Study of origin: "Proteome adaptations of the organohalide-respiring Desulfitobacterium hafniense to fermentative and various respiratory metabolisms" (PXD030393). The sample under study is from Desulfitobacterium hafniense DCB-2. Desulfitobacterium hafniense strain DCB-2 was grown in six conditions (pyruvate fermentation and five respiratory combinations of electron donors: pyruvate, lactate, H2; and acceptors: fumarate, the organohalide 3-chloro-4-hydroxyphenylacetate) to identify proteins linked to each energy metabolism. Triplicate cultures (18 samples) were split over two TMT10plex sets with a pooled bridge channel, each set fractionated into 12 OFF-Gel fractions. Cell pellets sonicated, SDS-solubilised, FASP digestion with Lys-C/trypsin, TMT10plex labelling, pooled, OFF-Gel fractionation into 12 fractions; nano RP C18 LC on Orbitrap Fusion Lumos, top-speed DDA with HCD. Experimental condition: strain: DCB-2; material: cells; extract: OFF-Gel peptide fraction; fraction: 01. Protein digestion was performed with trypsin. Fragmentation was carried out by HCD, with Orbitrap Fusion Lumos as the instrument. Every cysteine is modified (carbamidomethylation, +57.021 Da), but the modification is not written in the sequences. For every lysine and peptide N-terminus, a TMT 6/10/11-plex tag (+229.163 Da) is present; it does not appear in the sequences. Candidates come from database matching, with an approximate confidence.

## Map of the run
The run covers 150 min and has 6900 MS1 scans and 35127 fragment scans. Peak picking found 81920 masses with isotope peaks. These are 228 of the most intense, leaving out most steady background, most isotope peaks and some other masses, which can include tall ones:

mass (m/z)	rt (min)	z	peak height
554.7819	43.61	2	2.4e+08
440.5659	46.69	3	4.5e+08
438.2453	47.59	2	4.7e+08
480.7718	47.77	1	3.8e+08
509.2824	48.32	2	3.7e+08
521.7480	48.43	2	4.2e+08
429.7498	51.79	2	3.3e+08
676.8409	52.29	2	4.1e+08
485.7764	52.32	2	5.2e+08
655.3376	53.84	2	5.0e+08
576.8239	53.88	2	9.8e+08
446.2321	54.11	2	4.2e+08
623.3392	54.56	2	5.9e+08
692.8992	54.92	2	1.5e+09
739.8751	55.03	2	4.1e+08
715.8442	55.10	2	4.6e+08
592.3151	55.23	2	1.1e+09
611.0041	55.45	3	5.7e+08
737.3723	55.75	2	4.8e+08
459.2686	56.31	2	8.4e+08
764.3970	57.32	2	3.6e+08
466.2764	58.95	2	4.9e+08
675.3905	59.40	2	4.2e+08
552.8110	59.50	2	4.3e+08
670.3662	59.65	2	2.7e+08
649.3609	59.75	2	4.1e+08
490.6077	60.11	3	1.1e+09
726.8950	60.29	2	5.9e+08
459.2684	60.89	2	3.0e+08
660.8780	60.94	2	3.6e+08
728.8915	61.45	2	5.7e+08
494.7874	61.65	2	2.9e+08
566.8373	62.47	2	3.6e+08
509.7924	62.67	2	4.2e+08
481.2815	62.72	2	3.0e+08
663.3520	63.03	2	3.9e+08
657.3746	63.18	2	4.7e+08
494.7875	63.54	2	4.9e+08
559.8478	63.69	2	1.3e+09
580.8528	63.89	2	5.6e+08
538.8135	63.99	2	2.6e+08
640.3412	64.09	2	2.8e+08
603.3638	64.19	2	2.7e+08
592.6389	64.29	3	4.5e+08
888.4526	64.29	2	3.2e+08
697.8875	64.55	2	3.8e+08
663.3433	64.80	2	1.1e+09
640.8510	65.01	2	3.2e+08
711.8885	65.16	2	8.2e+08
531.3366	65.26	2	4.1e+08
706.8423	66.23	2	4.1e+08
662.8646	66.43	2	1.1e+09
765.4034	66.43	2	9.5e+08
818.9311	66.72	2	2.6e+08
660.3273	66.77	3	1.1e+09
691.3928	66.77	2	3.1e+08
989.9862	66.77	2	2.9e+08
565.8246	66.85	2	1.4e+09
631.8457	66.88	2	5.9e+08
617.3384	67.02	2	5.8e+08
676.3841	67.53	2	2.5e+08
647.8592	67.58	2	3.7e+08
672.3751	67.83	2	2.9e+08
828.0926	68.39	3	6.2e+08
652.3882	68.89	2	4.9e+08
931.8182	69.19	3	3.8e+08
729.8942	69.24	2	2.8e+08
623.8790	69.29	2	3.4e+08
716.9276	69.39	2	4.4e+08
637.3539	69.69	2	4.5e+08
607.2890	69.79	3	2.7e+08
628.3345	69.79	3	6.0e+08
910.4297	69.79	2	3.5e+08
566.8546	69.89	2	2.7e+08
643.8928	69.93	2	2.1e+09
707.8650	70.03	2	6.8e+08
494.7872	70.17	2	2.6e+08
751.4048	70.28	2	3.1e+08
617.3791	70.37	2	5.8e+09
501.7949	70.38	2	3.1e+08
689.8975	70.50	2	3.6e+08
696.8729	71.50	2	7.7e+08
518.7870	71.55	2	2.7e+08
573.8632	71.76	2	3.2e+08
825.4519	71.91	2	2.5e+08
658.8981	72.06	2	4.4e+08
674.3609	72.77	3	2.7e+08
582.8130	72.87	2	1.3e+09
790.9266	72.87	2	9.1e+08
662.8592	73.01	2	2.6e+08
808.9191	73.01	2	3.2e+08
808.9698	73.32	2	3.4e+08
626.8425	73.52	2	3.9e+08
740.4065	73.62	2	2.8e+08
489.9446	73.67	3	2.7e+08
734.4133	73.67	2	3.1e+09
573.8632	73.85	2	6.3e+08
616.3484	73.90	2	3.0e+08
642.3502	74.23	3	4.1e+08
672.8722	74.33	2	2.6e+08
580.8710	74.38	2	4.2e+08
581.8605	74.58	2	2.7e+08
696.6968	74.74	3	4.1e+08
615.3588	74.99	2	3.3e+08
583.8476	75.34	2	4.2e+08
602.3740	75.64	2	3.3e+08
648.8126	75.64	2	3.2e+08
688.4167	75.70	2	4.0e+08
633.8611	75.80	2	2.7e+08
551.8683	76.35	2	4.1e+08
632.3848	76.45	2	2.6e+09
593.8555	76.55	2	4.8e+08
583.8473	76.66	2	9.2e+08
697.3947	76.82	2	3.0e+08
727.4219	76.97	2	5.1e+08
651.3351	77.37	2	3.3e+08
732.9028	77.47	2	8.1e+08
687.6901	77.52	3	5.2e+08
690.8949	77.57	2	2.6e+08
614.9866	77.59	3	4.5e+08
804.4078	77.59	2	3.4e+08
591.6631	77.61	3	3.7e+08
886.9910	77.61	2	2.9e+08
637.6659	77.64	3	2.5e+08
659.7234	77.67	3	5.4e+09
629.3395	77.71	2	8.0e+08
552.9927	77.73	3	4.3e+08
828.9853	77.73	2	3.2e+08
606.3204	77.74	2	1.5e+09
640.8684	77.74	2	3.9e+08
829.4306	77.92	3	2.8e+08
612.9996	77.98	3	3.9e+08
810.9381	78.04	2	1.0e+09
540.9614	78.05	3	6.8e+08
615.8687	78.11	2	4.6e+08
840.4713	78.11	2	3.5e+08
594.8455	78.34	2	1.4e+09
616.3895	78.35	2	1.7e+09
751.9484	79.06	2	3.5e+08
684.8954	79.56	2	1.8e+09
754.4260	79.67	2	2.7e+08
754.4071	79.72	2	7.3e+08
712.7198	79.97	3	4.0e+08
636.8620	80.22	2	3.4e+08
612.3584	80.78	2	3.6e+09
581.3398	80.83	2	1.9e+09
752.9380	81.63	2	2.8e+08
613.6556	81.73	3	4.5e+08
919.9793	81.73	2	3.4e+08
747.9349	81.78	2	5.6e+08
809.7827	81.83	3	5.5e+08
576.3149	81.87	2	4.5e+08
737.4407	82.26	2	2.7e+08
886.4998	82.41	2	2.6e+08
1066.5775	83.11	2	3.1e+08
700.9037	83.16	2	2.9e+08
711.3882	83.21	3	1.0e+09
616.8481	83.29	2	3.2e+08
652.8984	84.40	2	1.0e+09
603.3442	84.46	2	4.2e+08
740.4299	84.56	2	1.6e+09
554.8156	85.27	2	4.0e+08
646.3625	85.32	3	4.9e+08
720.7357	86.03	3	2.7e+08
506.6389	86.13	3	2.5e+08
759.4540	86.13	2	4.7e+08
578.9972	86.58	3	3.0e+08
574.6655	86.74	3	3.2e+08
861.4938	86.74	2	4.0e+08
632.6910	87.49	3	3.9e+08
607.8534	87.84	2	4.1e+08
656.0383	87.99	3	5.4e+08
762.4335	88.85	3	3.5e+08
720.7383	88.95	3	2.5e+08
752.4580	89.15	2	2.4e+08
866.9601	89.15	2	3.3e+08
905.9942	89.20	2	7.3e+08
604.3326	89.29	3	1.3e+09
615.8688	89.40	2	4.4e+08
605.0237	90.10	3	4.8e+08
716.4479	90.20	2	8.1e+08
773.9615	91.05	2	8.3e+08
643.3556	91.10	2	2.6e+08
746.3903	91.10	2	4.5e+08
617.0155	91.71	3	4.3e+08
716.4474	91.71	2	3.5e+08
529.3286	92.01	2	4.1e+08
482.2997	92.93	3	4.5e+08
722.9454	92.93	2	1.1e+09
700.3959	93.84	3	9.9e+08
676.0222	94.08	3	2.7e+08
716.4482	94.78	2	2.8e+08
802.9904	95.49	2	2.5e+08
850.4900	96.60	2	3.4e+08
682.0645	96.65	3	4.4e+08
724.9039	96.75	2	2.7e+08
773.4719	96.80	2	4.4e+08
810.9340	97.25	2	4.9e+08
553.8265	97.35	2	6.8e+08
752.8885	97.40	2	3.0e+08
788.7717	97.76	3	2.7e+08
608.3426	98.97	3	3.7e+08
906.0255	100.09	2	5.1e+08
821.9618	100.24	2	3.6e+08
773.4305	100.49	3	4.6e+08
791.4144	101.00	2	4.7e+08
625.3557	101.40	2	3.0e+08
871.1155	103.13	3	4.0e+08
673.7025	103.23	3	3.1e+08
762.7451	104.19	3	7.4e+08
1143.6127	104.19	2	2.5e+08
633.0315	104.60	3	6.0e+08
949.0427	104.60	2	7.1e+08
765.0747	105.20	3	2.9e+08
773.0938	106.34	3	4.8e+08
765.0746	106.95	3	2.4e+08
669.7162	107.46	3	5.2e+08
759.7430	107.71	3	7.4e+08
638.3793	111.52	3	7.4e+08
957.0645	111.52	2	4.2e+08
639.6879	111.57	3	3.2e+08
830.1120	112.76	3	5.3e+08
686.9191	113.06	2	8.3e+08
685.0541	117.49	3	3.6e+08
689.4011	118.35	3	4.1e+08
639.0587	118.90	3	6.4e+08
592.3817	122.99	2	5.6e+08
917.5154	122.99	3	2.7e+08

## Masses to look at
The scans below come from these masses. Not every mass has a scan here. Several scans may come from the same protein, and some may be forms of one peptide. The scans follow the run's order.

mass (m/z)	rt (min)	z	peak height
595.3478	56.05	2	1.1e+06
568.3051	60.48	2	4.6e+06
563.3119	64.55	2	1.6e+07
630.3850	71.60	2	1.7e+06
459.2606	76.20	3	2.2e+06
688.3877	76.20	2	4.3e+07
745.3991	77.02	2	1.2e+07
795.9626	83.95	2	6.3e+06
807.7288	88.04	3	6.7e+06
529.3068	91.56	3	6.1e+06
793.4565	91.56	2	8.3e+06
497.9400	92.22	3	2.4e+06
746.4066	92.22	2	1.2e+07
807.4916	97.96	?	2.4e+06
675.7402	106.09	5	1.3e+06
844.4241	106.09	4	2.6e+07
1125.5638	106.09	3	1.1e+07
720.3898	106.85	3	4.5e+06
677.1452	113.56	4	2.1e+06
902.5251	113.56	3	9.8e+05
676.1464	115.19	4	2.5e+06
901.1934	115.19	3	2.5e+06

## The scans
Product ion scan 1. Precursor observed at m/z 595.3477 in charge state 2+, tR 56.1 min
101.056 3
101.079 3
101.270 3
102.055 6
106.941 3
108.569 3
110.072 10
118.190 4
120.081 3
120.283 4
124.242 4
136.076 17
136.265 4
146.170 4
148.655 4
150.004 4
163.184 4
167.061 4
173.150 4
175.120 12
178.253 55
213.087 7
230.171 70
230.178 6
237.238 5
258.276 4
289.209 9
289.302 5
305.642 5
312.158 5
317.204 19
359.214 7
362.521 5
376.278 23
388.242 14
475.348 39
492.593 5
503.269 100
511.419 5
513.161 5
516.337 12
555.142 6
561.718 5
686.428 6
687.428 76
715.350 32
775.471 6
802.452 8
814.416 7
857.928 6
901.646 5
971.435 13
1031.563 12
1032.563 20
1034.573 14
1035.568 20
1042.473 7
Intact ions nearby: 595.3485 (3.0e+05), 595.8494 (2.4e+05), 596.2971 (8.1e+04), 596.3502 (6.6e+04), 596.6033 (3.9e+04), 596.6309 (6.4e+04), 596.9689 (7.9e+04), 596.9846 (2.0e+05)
ID: SADPDVK (prob. 90%)
Peak annotations: y1 +K at 376.278, y2 +V at 475.348, y4 +PD at 687.428, y5 +D at 802.452, b1 +S at 317.204, b2 +A at 388.242, b3 +D at 503.269, b5 +PD at 715.350, b6 +V at 814.416, a1 at 289.209, internal DP at 213.087, internal PDV at 312.158, whole tag at 230.171

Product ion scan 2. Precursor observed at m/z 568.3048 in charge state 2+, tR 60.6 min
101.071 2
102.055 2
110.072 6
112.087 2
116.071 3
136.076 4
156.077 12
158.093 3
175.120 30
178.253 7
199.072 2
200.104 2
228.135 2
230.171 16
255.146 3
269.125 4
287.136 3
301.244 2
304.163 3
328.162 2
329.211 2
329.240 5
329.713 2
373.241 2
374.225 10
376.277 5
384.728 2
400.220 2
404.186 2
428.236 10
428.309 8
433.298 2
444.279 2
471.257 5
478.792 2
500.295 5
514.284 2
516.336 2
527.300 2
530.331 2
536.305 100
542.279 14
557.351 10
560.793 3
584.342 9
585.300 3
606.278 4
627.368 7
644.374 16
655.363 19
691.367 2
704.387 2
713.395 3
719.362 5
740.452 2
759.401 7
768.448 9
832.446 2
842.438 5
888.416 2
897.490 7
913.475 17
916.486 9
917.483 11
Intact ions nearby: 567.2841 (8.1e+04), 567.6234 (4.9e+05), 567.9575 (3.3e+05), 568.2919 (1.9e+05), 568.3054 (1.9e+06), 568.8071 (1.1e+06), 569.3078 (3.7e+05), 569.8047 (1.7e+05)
ID: M(+15.99)DNLIER (prob. 99%)
Peak annotations: y1 +R at 175.120, y2 +E at 304.163, y4 +LI at 530.331, y5 +N at 644.374, y6 +D at 759.401, b3 +M(+15.99)DN at 606.278, b4 +L at 719.362, b5 +I at 832.446, y1-NH3 at 158.093, y2-NH3 at 287.136, y3-NH3 at 400.220, b2-CH4SO at 428.236, b3-CH4SO at 542.279, b4-CH4SO at 655.363, b5-CH4SO at 768.448, b6-CH4SO at 897.490, a4 at 691.367, parent-CH4SO^2+ at 536.305, E immonium at 102.055, R-NH3 immonium at 112.087, whole tag at 230.171

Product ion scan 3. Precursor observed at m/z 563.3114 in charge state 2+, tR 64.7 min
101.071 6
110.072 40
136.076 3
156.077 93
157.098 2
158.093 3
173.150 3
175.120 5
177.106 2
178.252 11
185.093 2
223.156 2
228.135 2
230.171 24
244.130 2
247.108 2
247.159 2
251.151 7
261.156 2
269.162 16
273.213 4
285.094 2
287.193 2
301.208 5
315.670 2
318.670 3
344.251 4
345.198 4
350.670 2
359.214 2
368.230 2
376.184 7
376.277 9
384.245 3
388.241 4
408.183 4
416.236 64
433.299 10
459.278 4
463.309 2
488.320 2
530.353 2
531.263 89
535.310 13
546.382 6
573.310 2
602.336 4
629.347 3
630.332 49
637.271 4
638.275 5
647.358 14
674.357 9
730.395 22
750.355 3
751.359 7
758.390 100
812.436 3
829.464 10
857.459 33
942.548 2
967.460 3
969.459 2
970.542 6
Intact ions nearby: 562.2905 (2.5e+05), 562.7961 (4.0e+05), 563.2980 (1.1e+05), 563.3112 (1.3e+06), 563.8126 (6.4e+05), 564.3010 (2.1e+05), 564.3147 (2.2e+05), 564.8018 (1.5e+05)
ID: GEDVQVLH (prob. 99%)
Peak annotations: y1 +H at 156.077, y2 +L at 269.162, y3 +V at 368.230, b1 +G at 287.193, b2 +E at 416.236, b3 +D at 531.263, b4 +V at 630.332, b5 +Q at 758.390, b6 +V at 857.459, b7 +L at 970.542, y2-H2O at 251.151, a2 at 388.241, a4 at 602.336, a5 at 730.395, a6 at 829.464, a7 at 942.548, internal VQ at 228.135, Q immonium at 101.071, H immonium at 110.072, whole tag at 230.171

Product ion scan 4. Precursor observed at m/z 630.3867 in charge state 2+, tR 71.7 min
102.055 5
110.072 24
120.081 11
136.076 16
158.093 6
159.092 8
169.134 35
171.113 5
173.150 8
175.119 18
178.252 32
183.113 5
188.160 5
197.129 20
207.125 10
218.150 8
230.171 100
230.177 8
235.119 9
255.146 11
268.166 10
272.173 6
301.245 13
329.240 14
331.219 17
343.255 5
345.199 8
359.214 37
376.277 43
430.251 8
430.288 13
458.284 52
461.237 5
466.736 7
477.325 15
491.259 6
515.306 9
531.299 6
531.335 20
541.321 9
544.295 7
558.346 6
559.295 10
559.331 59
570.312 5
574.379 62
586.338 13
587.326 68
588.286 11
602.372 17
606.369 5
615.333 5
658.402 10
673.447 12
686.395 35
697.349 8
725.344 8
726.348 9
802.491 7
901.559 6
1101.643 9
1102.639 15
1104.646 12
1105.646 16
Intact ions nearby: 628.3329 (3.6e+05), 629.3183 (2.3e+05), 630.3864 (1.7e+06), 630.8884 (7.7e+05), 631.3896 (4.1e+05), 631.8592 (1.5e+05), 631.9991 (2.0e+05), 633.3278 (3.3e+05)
ID: EVEVPTK (prob. 99%)
Peak annotations: y1 +K at 376.277, y2 +T at 477.325, y3 +P at 574.379, y4 +V at 673.447, y5 +E at 802.491, y6 +V at 901.559, b1 +E at 359.214, b2 +V at 458.284, b3 +E at 587.326, b4 +V at 686.395, a1 at 331.219, a2 at 430.288, a3 at 559.331, a4 at 658.402, internal VP-CO at 169.134, internal VP at 197.129, E immonium at 102.055, whole tag at 230.171

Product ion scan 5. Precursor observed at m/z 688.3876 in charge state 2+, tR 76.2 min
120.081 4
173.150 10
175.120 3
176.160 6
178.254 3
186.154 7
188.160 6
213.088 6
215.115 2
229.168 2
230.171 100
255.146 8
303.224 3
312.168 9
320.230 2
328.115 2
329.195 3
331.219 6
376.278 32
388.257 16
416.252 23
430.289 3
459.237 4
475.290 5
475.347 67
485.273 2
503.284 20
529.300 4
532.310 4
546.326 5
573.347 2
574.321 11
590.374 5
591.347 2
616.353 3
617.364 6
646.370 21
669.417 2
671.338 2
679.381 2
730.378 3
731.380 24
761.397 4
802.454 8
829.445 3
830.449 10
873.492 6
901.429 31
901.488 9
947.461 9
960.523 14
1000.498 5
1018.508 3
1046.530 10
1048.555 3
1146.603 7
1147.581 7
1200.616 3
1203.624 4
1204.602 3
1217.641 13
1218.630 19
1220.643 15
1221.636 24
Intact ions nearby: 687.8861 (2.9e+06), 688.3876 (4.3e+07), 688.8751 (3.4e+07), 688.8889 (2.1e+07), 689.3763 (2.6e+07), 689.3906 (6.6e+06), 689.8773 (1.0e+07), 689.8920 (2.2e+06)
Relative to scan 1, the neutral mass is about 186.08 Da heavier. Shared peaks include that scan's y1, y2 and y5. Moved by the same mass: scan 1's b1 to 503.284 (b2 here), b2 to 574.321 (b3 here), b5 to 901.429 (b6 here), b6 to 1000.498 (b7 here), y4 to 873.492 (y6 here).
ID: WSADPDVK (prob. 99%)
Peak annotations: y1 +K at 376.278, y2 +V at 475.347, y3 +D at 590.374, y5 +DP at 802.454, y6 +A at 873.492, y7 +S at 960.523, b1 +W at 416.252, b2 +S at 503.284, b3 +A at 574.321, b6 +DPD at 901.429, b7 +V at 1000.498, y3-NH3 at 573.347, y4-H2O at 669.417, b2-H2O at 485.273, b4-H2O at 671.338, a1 at 388.257, a2 at 475.290, a3 at 546.326, parent-H2O^2+ at 679.381, internal DPD at 328.115, whole tag at 230.171

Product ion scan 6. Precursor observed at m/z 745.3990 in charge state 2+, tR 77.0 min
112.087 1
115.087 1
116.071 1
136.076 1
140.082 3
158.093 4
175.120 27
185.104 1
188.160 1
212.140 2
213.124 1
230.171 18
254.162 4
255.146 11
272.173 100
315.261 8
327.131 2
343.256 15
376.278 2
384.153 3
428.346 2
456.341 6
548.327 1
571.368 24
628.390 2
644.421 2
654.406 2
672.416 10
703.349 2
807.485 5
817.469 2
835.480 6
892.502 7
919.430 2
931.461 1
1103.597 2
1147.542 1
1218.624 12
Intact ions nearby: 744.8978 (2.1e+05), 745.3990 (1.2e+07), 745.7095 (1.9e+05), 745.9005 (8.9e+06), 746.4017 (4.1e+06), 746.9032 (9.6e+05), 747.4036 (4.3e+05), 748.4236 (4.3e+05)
ID: LIDTYGPNDPR (prob. 99%)
Peak annotations: y1 +R at 175.120, y2 +P at 272.173, y8 at 919.430, y10 +ID at 1147.542, b1 +L at 343.256, b2 +I at 456.341, b3 +D at 571.368, b4 +T at 672.416, b5 +Y at 835.480, b6 +G at 892.502, b8 +PN at 1103.597, b9 +D at 1218.624, y1-NH3 at 158.093, y2-H2O at 254.162, y2-NH3 at 255.146, b4-H2O at 654.406, b5-H2O at 817.469, a1 at 315.261, a2 at 428.346, a4 at 644.421, a5 at 807.485, internal PND at 327.131, internal GPND at 384.153, R-NH3 immonium at 112.087, Y immonium at 136.076, whole tag at 230.171

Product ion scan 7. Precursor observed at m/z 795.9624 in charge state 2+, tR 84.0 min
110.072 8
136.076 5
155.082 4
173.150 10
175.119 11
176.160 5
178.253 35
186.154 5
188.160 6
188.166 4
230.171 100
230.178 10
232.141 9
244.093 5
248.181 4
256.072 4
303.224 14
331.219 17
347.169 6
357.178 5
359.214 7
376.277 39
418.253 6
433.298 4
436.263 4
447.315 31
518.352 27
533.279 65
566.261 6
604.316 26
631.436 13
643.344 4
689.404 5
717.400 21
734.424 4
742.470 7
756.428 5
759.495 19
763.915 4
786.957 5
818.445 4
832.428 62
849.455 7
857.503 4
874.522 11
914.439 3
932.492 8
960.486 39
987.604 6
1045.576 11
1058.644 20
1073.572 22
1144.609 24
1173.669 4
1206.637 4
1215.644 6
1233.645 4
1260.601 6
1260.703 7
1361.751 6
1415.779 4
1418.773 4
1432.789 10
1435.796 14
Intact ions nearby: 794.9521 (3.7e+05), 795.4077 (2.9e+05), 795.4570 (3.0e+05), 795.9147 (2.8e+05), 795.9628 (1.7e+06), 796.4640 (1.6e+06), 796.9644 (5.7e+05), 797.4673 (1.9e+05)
ID: TSDALDQLAAK (prob. 99%)
Peak annotations: y1 +K at 376.277, y2 +A at 447.315, y3 +A at 518.352, y4 +L at 631.436, y5 +Q at 759.495, y6 +D at 874.522, y7 +L at 987.604, y8 +A at 1058.644, y9 +D at 1173.669, y10 +S at 1260.703, b1 +T at 331.219, b2 +S at 418.253, b3 +D at 533.279, b4 +A at 604.316, b5 +L at 717.400, b6 +D at 832.428, b7 +Q at 960.486, b8 +L at 1073.572, b9 +A at 1144.609, b10 +A at 1215.644, y5-NH3 at 742.470, y6-NH3 at 857.503, a1 at 303.224, a5 at 689.404, a7 at 932.492, a8 at 1045.576, parent-H2O^2+ at 786.957, internal DQ at 244.093, internal LDQ at 357.178, whole tag at 230.171

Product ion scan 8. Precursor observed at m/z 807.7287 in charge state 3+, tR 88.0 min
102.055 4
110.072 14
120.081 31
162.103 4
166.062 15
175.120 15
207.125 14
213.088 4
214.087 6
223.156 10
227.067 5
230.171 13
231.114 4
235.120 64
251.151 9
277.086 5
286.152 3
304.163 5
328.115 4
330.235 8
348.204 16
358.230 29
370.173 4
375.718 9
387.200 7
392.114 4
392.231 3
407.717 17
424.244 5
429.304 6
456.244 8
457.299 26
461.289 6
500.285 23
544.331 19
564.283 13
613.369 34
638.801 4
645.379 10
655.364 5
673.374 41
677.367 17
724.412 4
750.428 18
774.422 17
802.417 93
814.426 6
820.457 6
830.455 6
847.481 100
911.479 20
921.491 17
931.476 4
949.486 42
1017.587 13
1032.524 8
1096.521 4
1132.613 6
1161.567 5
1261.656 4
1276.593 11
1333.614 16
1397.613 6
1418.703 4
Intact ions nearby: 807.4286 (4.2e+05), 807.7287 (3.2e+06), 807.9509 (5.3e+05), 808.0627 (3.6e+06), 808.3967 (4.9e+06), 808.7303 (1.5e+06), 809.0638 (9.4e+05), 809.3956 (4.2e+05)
ID: QVSEEFM(+15.99)EDGIPHIIM(+15.99)ER (prob. 99%)
Peak annotations: y1 +R at 175.120, y2 +E at 304.163, y4 +IM(+15.99) at 564.283, y5 +I at 677.367, y6 +H at 814.426, y6^2+ at 407.717, y7 +P at 911.479, y7^2+ at 456.244, b1 +Q at 358.230, b2 +V at 457.299, b3 +S at 544.331, b4 +E at 673.374, b5 +E at 802.417, b6 +F at 949.486, b7 +M(+15.99) at 1096.521, b10 +EDG at 1397.613, y2-H2O at 286.152, y3-CH4SO at 387.200, y4-CH4SO at 500.285, y5-CH4SO at 613.369, y6-CH4SO at 750.428, y6-CH4SO^2+ at 375.718, y7-CH4SO at 847.481, y7-CH4SO^2+ at 424.244, y9-CH4SO at 1017.587, y10-CH4SO at 1132.613, y11-CH4SO at 1261.656, b4-H2O at 655.364, b6-H2O at 931.476, b7-CH4SO at 1032.524, b8-CH4SO at 1161.567, b9-CH4SO at 1276.593, b10-CH4SO at 1333.614, a1 at 330.235, a2 at 429.304, a4 at 645.379, a5 at 774.422, a6 at 921.491, internal PH-CO at 207.125, internal HI-CO at 223.156, internal PH at 235.120, internal HI at 251.151, internal M(+15.99)E at 277.086, internal IPH at 348.204, internal M(+15.99)ED at 392.114, internal IPHI at 461.289, E immonium at 102.055, H immonium at 110.072, F immonium at 120.081, whole tag at 230.171

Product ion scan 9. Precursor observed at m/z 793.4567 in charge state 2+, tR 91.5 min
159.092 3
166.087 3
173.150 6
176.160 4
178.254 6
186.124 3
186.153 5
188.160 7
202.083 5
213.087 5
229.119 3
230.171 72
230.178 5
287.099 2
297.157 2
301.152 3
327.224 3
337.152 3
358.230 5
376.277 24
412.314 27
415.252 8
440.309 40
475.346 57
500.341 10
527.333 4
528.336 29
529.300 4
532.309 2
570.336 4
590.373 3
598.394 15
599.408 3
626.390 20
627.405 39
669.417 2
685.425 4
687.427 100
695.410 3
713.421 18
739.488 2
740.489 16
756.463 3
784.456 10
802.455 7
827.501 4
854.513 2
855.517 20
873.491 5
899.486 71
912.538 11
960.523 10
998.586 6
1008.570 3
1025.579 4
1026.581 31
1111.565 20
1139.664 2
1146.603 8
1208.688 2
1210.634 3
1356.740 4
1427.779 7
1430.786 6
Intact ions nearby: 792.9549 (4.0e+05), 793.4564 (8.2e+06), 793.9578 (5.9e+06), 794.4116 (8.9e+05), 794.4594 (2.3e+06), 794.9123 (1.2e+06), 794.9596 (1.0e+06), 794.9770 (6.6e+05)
Against scan 5, the neutral mass is about 210.14 Da heavier. The peaks in common include scan 5's y1, y2, y3, y5, y6 and y7. Moved by the same mass: that scan's b1 to 626.390 (b3 here), b2 to 713.421 (b4 here), b3 to 784.456 (b5 here), b6 to 1111.565 (b8 here), b7 to 1210.634 (b9 here).
ID: PLWSADPDVK (prob. 99%)
Peak annotations: y1 +K at 376.277, y2 +V at 475.346, y3 +D at 590.373, y4 +P at 687.427, y5 +D at 802.455, y6 +A at 873.491, y7 +S at 960.523, y8 +W at 1146.603, b1 +P at 327.224, b2 +L at 440.309, b3 +W at 626.390, b4 +S at 713.421, b5 +A at 784.456, b6 +D at 899.486, b8 +PD at 1111.565, b9 +V at 1210.634, y4-H2O at 669.417, b4-H2O at 695.410, a2 at 412.314, a3 at 598.394, a4 at 685.425, a5 at 756.463, internal DP at 213.087, W immonium at 159.092, whole tag at 230.171

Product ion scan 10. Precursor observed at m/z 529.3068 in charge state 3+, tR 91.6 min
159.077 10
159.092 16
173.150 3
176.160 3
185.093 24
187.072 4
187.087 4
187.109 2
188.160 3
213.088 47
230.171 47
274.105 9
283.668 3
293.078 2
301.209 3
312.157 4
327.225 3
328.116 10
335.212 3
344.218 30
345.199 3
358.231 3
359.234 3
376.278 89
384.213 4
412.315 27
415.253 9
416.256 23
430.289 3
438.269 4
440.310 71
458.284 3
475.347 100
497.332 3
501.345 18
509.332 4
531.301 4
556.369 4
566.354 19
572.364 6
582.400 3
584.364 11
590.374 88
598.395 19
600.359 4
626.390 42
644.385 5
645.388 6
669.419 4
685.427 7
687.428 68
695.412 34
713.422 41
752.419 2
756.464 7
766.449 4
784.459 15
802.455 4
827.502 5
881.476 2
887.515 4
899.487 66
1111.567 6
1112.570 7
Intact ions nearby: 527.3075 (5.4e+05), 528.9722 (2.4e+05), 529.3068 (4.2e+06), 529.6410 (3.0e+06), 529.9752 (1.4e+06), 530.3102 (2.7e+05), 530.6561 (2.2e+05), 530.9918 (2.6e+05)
Same neutral mass as scan 9, in a different charge state and at about the same time. Shared peaks include scan 9's b5, b6, b8, y1, y2, y3, y4 and y5.
ID: PLWSADPDVK (prob. 99%)
Peak annotations: y1 +K at 376.278, y2 +V at 475.347, y3 +D at 590.374, y4 +P at 687.428, y4^2+ at 344.218, y5 +D at 802.455, b1 +P at 327.225, b2 +L at 440.310, b3 +W at 626.390, b4 +S at 713.422, b5 +A at 784.459, b6 +D at 899.487, b8 +PD at 1111.567, y3-H2O at 572.364, y4-H2O at 669.419, y4-H2O^2+ at 335.212, b4-H2O at 695.412, b5-H2O at 766.449, b6-H2O at 881.476, a2 at 412.315, a3 at 598.395, a4 at 685.427, a5 at 756.464, internal SA at 159.077, internal DP-CO at 185.093, internal AD at 187.072, internal DP at 213.088, internal SAD at 274.105, internal PDV at 312.157, internal DPD at 328.116, W immonium at 159.092, whole tag at 230.171, b8 M+1 at 1112.570

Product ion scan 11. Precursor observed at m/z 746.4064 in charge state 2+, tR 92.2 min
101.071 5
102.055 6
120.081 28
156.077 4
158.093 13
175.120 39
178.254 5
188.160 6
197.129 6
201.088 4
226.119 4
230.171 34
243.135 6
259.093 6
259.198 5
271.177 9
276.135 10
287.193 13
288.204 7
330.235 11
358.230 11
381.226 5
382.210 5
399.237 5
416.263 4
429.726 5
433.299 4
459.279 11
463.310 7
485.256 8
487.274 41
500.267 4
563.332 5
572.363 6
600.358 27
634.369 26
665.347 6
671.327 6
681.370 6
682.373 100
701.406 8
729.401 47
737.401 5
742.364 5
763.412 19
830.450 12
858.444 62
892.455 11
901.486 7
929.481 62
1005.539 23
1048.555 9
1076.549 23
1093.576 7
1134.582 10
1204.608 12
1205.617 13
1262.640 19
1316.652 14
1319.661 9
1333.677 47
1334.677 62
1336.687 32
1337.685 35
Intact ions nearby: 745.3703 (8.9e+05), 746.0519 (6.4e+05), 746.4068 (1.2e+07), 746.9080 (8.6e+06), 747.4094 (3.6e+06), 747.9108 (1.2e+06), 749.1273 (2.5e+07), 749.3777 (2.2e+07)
ID: GAELEEAFQIR (prob. 99%)
Peak annotations: y1 +R at 175.120, y2 +I at 288.204, y3 +Q at 416.263, y4 +F at 563.332, y5 +A at 634.369, y6 +E at 763.412, y6^2+ at 382.210, y7 +E at 892.455, y8 +L at 1005.539, y9 +E at 1134.582, y10 +A at 1205.617, b1 +G at 287.193, b2 +A at 358.230, b3 +E at 487.274, b4 +L at 600.358, b5 +E at 729.401, b6 +E at 858.444, b7 +A at 929.481, b8 +F at 1076.549, b9 +Q at 1204.608, y1-NH3 at 158.093, y2-NH3 at 271.177, y3-NH3 at 399.237, a1 at 259.198, a2 at 330.235, a3 at 459.279, a4 at 572.363, a5 at 701.406, a6 at 830.450, a7 at 901.486, a8 at 1048.555, parent-H2O^2+ at 737.401, internal AE at 201.088, internal EL at 243.135, internal EE at 259.093, internal FQ at 276.135, Q immonium at 101.071, E immonium at 102.055, F immonium at 120.081, whole tag at 230.171

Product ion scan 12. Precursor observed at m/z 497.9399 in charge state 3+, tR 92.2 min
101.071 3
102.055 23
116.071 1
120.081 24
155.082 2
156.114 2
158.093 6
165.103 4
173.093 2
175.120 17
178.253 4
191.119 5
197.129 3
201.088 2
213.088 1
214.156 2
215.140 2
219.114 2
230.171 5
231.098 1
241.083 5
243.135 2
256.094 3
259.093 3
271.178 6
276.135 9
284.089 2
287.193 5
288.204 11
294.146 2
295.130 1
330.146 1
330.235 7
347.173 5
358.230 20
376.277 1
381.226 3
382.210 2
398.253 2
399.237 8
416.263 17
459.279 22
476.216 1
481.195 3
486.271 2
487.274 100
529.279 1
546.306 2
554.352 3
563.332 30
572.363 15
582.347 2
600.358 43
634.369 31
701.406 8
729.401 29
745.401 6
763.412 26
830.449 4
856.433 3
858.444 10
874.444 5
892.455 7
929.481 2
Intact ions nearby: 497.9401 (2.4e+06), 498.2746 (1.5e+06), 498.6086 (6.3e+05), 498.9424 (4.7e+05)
Same neutral mass as scan 11, at another charge and at about the same time. Shared peaks include that scan's y1, y2, y3, y4, y5, y6, y6^2+ and y7.
ID: GAELEEAFQIR (prob. 99%)
Peak annotations: y1 +R at 175.120, y2 +I at 288.204, y3 +Q at 416.263, y4 +F at 563.332, y5 +A at 634.369, y6 +E at 763.412, y6^2+ at 382.210, y7 +E at 892.455, b1 +G at 287.193, b2 +A at 358.230, b3 +E at 487.274, b4 +L at 600.358, b5 +E at 729.401, b6 +E at 858.444, b7 +A at 929.481, y1-NH3 at 158.093, y2-NH3 at 271.178, y3-H2O at 398.253, y3-NH3 at 399.237, y4-NH3 at 546.306, y6-H2O at 745.401, y7-H2O at 874.444, b4-H2O at 582.347, a2 at 330.235, a3 at 459.279, a4 at 572.363, a5 at 701.406, a6 at 830.449, internal AE-CO at 173.093, internal AF-CO at 191.119, internal AE at 201.088, internal EL-CO at 215.140, internal AF at 219.114, internal EE-CO at 231.098, internal EE-H2O at 241.083, internal EL at 243.135, internal EE at 259.093, internal FQ at 276.135, internal AFQ at 347.173, internal EAFQ at 476.216, Q immonium at 101.071, E immonium at 102.055, F immonium at 120.081, whole tag at 230.171

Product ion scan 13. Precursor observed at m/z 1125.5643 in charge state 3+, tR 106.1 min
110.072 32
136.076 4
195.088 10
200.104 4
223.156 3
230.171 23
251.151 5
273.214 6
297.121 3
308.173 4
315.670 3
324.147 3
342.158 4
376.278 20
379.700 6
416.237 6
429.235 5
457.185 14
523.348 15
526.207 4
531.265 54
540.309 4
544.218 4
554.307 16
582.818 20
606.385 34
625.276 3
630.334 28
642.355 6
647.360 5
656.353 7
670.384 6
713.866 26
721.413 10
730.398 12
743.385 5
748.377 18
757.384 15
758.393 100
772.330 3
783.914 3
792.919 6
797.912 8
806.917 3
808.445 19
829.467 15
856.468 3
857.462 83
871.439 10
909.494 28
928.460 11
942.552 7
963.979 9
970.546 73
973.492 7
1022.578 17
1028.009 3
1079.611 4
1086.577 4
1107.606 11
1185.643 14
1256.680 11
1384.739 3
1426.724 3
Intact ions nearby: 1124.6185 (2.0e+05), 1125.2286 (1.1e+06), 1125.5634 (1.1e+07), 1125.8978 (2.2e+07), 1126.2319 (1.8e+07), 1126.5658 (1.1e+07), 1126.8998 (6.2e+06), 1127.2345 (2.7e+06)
Relative to scan 3, this peptide measures about 2249.06 Da heavier. Recurring here: that scan's b2, b3, b4, b5, b6 and b7.
ID: GEDVQVLHGFDSVENAQAYLTSDM(+15.99)FK (prob. 99%)
Peak annotations: y1 +K at 376.278, y2 +F at 523.348, y3 +M(+15.99) at 670.384, y6 +TSD at 973.492, y7 +L at 1086.577, b2 +GE at 416.237, b3 +D at 531.265, b4 +V at 630.334, b5 +Q at 758.393, b6 +V at 857.462, b7 +L at 970.546, b8 +H at 1107.606, b8^2+ at 554.307, b9^2+ +G at 582.818, b10^2+ +F at 656.353, b11 +D at 1426.724, b11^2+ at 713.866, b12^2+ +S at 757.384, b13^2+ +V at 806.917, b14^2+ +E at 871.439, b15^2+ +N at 928.460, b16^2+ +A at 963.979, b17^2+ +Q at 1028.009, y3-CH4SO at 606.385, y4-CH4SO at 721.413, y5-CH4SO at 808.445, y6-CH4SO at 909.494, y7-CH4SO at 1022.578, y8-CH4SO at 1185.643, y9-CH4SO at 1256.680, y10-CH4SO at 1384.739, b12-H2O^2+ at 748.377, b13-H2O^2+ at 797.912, a5 at 730.398, a6 at 829.467, a7 at 942.552, a8 at 1079.611, internal HG at 195.088, internal AQ at 200.104, internal LH-CO at 223.156, internal LH at 251.151, internal LHG at 308.173, internal HGF at 342.158, internal HGFD at 457.185, H immonium at 110.072, Y immonium at 136.076, whole tag at 230.171

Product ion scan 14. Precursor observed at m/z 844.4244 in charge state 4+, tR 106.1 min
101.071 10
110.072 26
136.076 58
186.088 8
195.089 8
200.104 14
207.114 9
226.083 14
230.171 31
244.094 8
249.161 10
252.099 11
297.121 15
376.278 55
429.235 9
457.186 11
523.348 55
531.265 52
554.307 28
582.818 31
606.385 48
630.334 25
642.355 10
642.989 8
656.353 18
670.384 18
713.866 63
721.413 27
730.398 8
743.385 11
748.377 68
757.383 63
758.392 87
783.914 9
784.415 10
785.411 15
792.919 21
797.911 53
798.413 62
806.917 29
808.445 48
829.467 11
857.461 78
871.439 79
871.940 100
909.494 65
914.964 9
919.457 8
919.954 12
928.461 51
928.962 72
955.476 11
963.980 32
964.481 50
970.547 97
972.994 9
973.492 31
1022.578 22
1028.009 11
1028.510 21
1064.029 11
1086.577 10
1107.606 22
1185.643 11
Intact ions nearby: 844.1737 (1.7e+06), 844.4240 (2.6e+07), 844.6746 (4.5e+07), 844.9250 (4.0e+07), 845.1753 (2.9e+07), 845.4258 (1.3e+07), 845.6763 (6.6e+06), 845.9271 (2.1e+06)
The same neutral mass as scan 13, in a different charge state and at about the same time. The peaks in common include that scan's b15^2+, b16^2+, b17^2+, y1, y2, y3, y6 and y7.
ID: GEDVQVLHGFDSVENAQAYLTSDM(+15.99)FK (prob. 99%)
Peak annotations: y1 +K at 376.278, y2 +F at 523.348, y3 +M(+15.99) at 670.384, y4 +D at 785.411, y6 +TS at 973.492, y7 +L at 1086.577, b3 +GED at 531.265, b4 +V at 630.334, b5 +Q at 758.392, b6 +V at 857.461, b7 +L at 970.547, b8 +H at 1107.606, b8^2+ at 554.307, b9^2+ +G at 582.818, b10^2+ +F at 656.353, b11^2+ +D at 713.866, b12^2+ +S at 757.383, b13^2+ +V at 806.917, b14^2+ +E at 871.439, b15^2+ +N at 928.461, b16^2+ +A at 963.980, b17^2+ +Q at 1028.009, y3-CH4SO at 606.385, y4-CH4SO at 721.413, y5-CH4SO at 808.445, y6-CH4SO at 909.494, y6-H2O at 955.476, y7-CH4SO at 1022.578, y8-CH4SO at 1185.643, b12-H2O^2+ at 748.377, b13-H2O^2+ at 797.911, b15-H2O^2+ at 919.457, b15-NH3^2+ at 919.954, a5 at 730.398, a6 at 829.467, internal NA at 186.088, internal HG at 195.089, internal AQ at 200.104, internal EN-H2O at 226.083, internal EN at 244.094, internal HGFD at 457.186, Q immonium at 101.071, H immonium at 110.072, Y immonium at 136.076, whole tag at 230.171, b13-H2O^2+ M+1 at 798.413, b14^2+ M+1 at 871.940, b15^2+ M+1 at 928.962, b16^2+ M+1 at 964.481, b17^2+ M+1 at 1028.510

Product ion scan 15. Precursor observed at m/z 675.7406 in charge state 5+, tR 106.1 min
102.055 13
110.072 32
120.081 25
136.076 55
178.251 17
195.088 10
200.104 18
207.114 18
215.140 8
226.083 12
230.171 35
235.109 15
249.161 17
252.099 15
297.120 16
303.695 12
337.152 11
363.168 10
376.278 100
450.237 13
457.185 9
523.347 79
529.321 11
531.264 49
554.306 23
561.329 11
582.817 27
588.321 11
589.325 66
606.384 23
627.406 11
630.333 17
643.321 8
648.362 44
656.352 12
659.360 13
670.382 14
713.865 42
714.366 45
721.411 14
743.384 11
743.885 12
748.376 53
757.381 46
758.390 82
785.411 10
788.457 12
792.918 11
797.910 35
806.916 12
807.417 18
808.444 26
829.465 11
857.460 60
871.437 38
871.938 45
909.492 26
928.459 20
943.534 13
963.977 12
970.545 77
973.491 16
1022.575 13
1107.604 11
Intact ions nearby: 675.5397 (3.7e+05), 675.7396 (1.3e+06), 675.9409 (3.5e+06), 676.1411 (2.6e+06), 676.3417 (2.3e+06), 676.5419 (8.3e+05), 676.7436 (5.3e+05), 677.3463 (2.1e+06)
The same neutral mass as scan 14, in a different charge state and at about the same time. Shared peaks include scan 14's b14^2+, b15^2+, b16^2+, y1, y2, y3, y4 and y6.
ID: GEDVQVLHGFDSVENAQAYLTSDM(+15.99)FK (prob. 99%)
Peak annotations: y1 +K at 376.278, y2 +F at 523.347, y3 +M(+15.99) at 670.382, y4 +D at 785.411, y6 +TS at 973.491, b3 +GED at 531.264, b4 +V at 630.333, b5 +Q at 758.390, b6 +V at 857.460, b7 +L at 970.545, b8 +H at 1107.604, b8^2+ at 554.306, b9^2+ +G at 582.817, b10^2+ +F at 656.352, b11^2+ +D at 713.865, b12^2+ +S at 757.381, b13^2+ +V at 806.916, b14^2+ +E at 871.437, b15^2+ +N at 928.459, b16^2+ +A at 963.977, y3-CH4SO at 606.384, y4-CH4SO at 721.411, y5-CH4SO at 808.444, y6-CH4SO at 909.492, y7-CH4SO at 1022.575, b12-H2O^2+ at 748.376, b13-H2O^2+ at 797.910, a6 at 829.465, internal HG at 195.088, internal AQ at 200.104, internal AY-CO at 207.114, internal LT at 215.140, internal AY at 235.109, internal QAY at 363.168, internal HGFD at 457.185, E immonium at 102.055, H immonium at 110.072, F immonium at 120.081, Y immonium at 136.076, whole tag at 230.171, b11^2+ M+1 at 714.366, b13^2+ M+1 at 807.417, b14^2+ M+1 at 871.938

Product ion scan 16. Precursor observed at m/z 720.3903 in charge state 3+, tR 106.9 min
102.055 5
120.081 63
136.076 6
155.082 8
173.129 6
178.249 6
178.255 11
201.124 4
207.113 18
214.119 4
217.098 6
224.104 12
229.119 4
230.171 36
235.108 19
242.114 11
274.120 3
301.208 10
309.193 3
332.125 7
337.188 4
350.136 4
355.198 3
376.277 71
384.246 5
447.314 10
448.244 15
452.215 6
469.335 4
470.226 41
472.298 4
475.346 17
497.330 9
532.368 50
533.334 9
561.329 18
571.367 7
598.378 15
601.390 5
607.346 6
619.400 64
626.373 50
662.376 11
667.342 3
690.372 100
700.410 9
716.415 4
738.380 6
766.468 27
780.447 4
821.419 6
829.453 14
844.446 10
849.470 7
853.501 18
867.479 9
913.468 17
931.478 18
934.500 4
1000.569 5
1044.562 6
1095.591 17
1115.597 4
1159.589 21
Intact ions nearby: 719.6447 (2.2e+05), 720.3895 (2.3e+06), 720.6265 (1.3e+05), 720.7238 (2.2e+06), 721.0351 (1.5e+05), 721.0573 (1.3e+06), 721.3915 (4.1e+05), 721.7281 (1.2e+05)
ID: AM(+15.99)LEPGSLDFSFSGVK (prob. 99%)
Peak annotations: y1 +K at 376.277, y2 +V at 475.346, y3 +G at 532.368, y4 +S at 619.400, y5 +F at 766.468, y6 +S at 853.501, y7 +F at 1000.569, y8 +D at 1115.597, b1 +A at 301.208, b2 +M(+15.99) at 448.244, b3 +L at 561.329, b4 +E at 690.372, b6 +PG at 844.446, b7 +S at 931.478, b8 +L at 1044.562, b9 +D at 1159.589, y4-H2O at 601.390, b2-CH4SO at 384.246, b3-CH4SO at 497.330, b4-CH4SO at 626.373, b6-CH4SO at 780.447, b7-CH4SO at 867.479, b7-H2O at 913.468, b9-CH4SO at 1095.591, a3 at 533.334, a4 at 662.376, internal PG at 155.082, internal SL-CO at 173.129, internal SL at 201.124, internal FS-CO at 207.113, internal FS-H2O at 217.098, internal PGS-H2O at 224.104, internal LD at 229.119, internal FS at 235.108, internal PGS at 242.114, internal DFS-H2O at 332.125, internal DFS at 350.136, internal PGSL at 355.198, internal PGSLD at 470.226, E immonium at 102.055, F immonium at 120.081, whole tag at 230.171
Looks chimeric with: ELVEEVSM(+15.99)LM(+15.99)AYEVTR, 3+, precursor 720.70. Ions: b2 at 472.298, b3 at 571.367, y5 at 667.342, b4 at 700.410, y6 at 738.380, b5 at 829.453

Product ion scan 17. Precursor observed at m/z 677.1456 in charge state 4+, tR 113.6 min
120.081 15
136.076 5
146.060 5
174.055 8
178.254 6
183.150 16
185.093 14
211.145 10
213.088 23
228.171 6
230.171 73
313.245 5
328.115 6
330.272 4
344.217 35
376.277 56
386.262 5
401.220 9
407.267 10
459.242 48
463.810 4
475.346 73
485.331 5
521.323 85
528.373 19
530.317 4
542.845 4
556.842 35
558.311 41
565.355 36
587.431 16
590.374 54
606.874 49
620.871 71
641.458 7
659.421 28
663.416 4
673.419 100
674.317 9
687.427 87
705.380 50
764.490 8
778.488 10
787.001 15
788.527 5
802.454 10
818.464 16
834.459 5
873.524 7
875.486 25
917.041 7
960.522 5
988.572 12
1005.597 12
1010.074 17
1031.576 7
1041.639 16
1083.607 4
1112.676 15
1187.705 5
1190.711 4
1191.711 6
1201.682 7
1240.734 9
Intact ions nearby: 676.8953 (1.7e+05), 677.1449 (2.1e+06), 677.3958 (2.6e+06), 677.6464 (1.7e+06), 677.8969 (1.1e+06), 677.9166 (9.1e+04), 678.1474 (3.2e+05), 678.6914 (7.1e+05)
Compared with scan 9, this peptide measures about 1119.65 Da heavier. Shared peaks include that scan's y1, y2, y3, y4, y5 and y7.
ID: NDVFLGLKPLW(+3.99)SADPDVK (prob. 90%)
Peak annotations: y1 +K at 376.277, y2 +V at 475.346, y3 +D at 590.374, y4 +P at 687.427, y5 +D at 802.454, y7 +SA at 960.522, b1 +N at 344.217, b2 +D at 459.242, b3 +V at 558.311, b4 +F at 705.380, b5 +L at 818.464, b6 +G at 875.486, b7 +L at 988.572, b8^2+ +K at 673.419, b10^2+ +PL at 778.488, b11^2+ +W(+3.99) at 873.524, b12^2+ +S at 917.041, b14^2+ +AD at 1010.074, a3 at 530.317, internal PL-CO at 183.150, internal DP-CO at 185.093, internal PL at 211.145, internal DP at 213.088, internal DPD at 328.115, internal PLW(+3.99) at 401.220, internal GLK at 528.373, internal LGLK at 641.458, internal PLW(+3.99)SAD at 674.317, F immonium at 120.081, whole tag at 230.171

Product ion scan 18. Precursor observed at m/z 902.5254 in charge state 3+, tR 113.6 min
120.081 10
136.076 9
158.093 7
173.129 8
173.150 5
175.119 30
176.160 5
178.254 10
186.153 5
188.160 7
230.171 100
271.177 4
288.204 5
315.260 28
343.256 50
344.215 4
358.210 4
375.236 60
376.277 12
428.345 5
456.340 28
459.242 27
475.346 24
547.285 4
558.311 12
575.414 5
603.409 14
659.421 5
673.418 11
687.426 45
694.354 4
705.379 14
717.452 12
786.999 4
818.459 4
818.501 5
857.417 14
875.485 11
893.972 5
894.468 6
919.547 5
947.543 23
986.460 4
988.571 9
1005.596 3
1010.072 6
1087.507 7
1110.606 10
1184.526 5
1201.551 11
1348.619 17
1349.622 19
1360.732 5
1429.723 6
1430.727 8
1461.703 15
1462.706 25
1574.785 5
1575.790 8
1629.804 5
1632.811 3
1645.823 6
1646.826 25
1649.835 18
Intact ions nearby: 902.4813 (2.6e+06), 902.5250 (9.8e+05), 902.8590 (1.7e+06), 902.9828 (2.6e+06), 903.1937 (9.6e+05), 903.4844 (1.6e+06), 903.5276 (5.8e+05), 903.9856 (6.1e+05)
Same neutral mass as scan 17, in a different charge state and at about the same time. The peaks in common include that scan's b5, b6, b7, b8^2+, b14^2+, y1, y2 and y4.
ID: NDVFLGLKPLW(+3.99)SADPDVK (prob. 80%)
Peak annotations: y1 +K at 376.277, y2 +V at 475.346, y4 +PD at 687.426, y10 at 1360.732, b1 +N at 344.215, b2 +D at 459.242, b3 +V at 558.311, b4 +F at 705.379, b5 +L at 818.459, b6 +G at 875.485, b7 +L at 988.571, b8^2+ +K at 673.418, b14^2+ at 1010.072, F immonium at 120.081, whole tag at 230.171

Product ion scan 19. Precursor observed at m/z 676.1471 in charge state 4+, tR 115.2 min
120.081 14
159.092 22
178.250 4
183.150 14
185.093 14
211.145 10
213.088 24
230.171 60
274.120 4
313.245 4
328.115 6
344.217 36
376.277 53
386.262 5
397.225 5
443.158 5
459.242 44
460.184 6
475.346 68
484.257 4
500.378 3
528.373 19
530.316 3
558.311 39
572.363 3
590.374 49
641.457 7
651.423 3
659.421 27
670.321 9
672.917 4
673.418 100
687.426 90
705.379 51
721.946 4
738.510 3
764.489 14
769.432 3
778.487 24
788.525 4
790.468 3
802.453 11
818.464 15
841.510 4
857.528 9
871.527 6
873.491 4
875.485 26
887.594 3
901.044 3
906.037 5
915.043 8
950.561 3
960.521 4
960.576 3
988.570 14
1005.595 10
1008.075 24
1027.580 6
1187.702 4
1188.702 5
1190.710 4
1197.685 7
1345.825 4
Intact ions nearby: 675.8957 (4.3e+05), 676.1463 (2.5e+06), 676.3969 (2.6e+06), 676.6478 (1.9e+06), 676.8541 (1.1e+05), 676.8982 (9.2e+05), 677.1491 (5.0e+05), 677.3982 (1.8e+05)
Compared with scan 17, this peptide measures about 3.99 Da lighter. Recurring here: scan 17's b8^2+, b10^2+, y1, y2, y3, y4, y5 and y7. Moved by the same mass, divided by the ion's charge: that scan's b11^2+ to 871.527, b12^2+ to 915.043, b14^2+ to 1008.075.
ID: NDVFLGLKPLWSADPDVK (prob. 99%)
Peak annotations: y1 +K at 376.277, y2 +V at 475.346, y3 +D at 590.374, y4 +P at 687.426, y5 +D at 802.453, y6 +A at 873.491, y7 +S at 960.521, b1 +N at 344.217, b2 +D at 459.242, b3 +V at 558.311, b4 +F at 705.379, b5 +L at 818.464, b6 +G at 875.485, b7 +L at 988.570, b8 +K at 1345.825, b8^2+ at 673.418, b9^2+ +P at 721.946, b10^2+ +L at 778.487, b11^2+ +W at 871.527, b12^2+ +S at 915.043, b13^2+ +A at 950.561, b14^2+ +D at 1008.075, y3-H2O at 572.363, b12-H2O^2+ at 906.037, a3 at 530.316, a5 at 790.468, a7 at 960.576, internal PL-CO at 183.150, internal DP-CO at 185.093, internal PL at 211.145, internal DP at 213.088, internal WS at 274.120, internal DPD at 328.115, internal PLW at 397.225, internal WSAD at 460.184, internal PLWS at 484.257, internal GLK at 528.373, internal LGLK at 641.457, internal PLWSAD at 670.321, F immonium at 120.081, W immonium at 159.092, whole tag at 230.171

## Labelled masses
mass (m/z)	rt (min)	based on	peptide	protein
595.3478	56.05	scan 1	SADPDVK	DUF1330 domain-containing protein (B8FUT8)
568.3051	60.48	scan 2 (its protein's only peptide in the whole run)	M(+15.99)DNLIER	Uncharacterized protein (B8FSL3) (rests on one peptide)
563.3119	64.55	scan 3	GEDVQVLH	DUF1330 domain-containing protein (B8FUT8)
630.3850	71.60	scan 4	EVEVPTK	Periplasmic binding protein (B8G1N7)
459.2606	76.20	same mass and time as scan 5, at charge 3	WSADPDVK	DUF1330 domain-containing protein (B8FUT8)
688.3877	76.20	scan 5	WSADPDVK	DUF1330 domain-containing protein (B8FUT8)
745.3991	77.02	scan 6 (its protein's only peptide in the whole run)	LIDTYGPNDPR	NAD-dependent epimerase/dehydratase (B8FTU9) (rests on one peptide)
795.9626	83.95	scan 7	TSDALDQLAAK	Periplasmic binding protein (B8G1N7)
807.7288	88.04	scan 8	QVSEEFM(+15.99)EDGIPHIIM(+15.99)ER	GCN5-related N-acetyltransferase (B8G1L1)
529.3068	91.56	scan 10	PLWSADPDVK	DUF1330 domain-containing protein (B8FUT8)
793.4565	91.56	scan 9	PLWSADPDVK	DUF1330 domain-containing protein (B8FUT8)
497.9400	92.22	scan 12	GAELEEAFQIR	GCN5-related N-acetyltransferase (B8G1L1)
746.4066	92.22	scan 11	GAELEEAFQIR	GCN5-related N-acetyltransferase (B8G1L1)
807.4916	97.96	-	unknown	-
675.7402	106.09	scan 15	GEDVQVLHGFDSVENAQAYLTSDM(+15.99)FK	DUF1330 domain-containing protein (B8FUT8)
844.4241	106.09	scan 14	GEDVQVLHGFDSVENAQAYLTSDM(+15.99)FK	DUF1330 domain-containing protein (B8FUT8)
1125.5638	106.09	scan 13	GEDVQVLHGFDSVENAQAYLTSDM(+15.99)FK	DUF1330 domain-containing protein (B8FUT8)
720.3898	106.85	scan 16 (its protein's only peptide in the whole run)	AM(+15.99)LEPGSLDFSFSGVK	tsaD (rests on one peptide)
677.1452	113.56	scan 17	NDVFLGLKPLW(+3.99)SADPDVK	DUF1330 domain-containing protein (B8FUT8)
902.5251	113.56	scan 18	NDVFLGLKPLW(+3.99)SADPDVK (uncertain)	DUF1330 domain-containing protein (B8FUT8), if the peptide is right
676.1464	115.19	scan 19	NDVFLGLKPLWSADPDVK	DUF1330 domain-containing protein (B8FUT8)
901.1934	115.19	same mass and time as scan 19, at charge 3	NDVFLGLKPLWSADPDVK	DUF1330 domain-containing protein (B8FUT8)

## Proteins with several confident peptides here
- Scans 1, 3, 5, 9, 10, 13, 14, 15, 17 and 19: 6 peptides of DUF1330 domain-containing protein (Dhaf_0517, B8FUT8). These scans cover residues 48-91 of its 96 residues. Scan 18 may belong here too.
- Scans 4 and 7: 2 peptides of Periplasmic binding protein (Dhaf_0343, B8G1N7). These scans cover residues 51-57 and 139-149 of its 373 residues.
- Scans 8, 11 and 12: 2 peptides of GCN5-related N-acetyltransferase (Dhaf_3245, B8G1L1). These scans cover residues 8-18 and 123-140 of its 142 residues.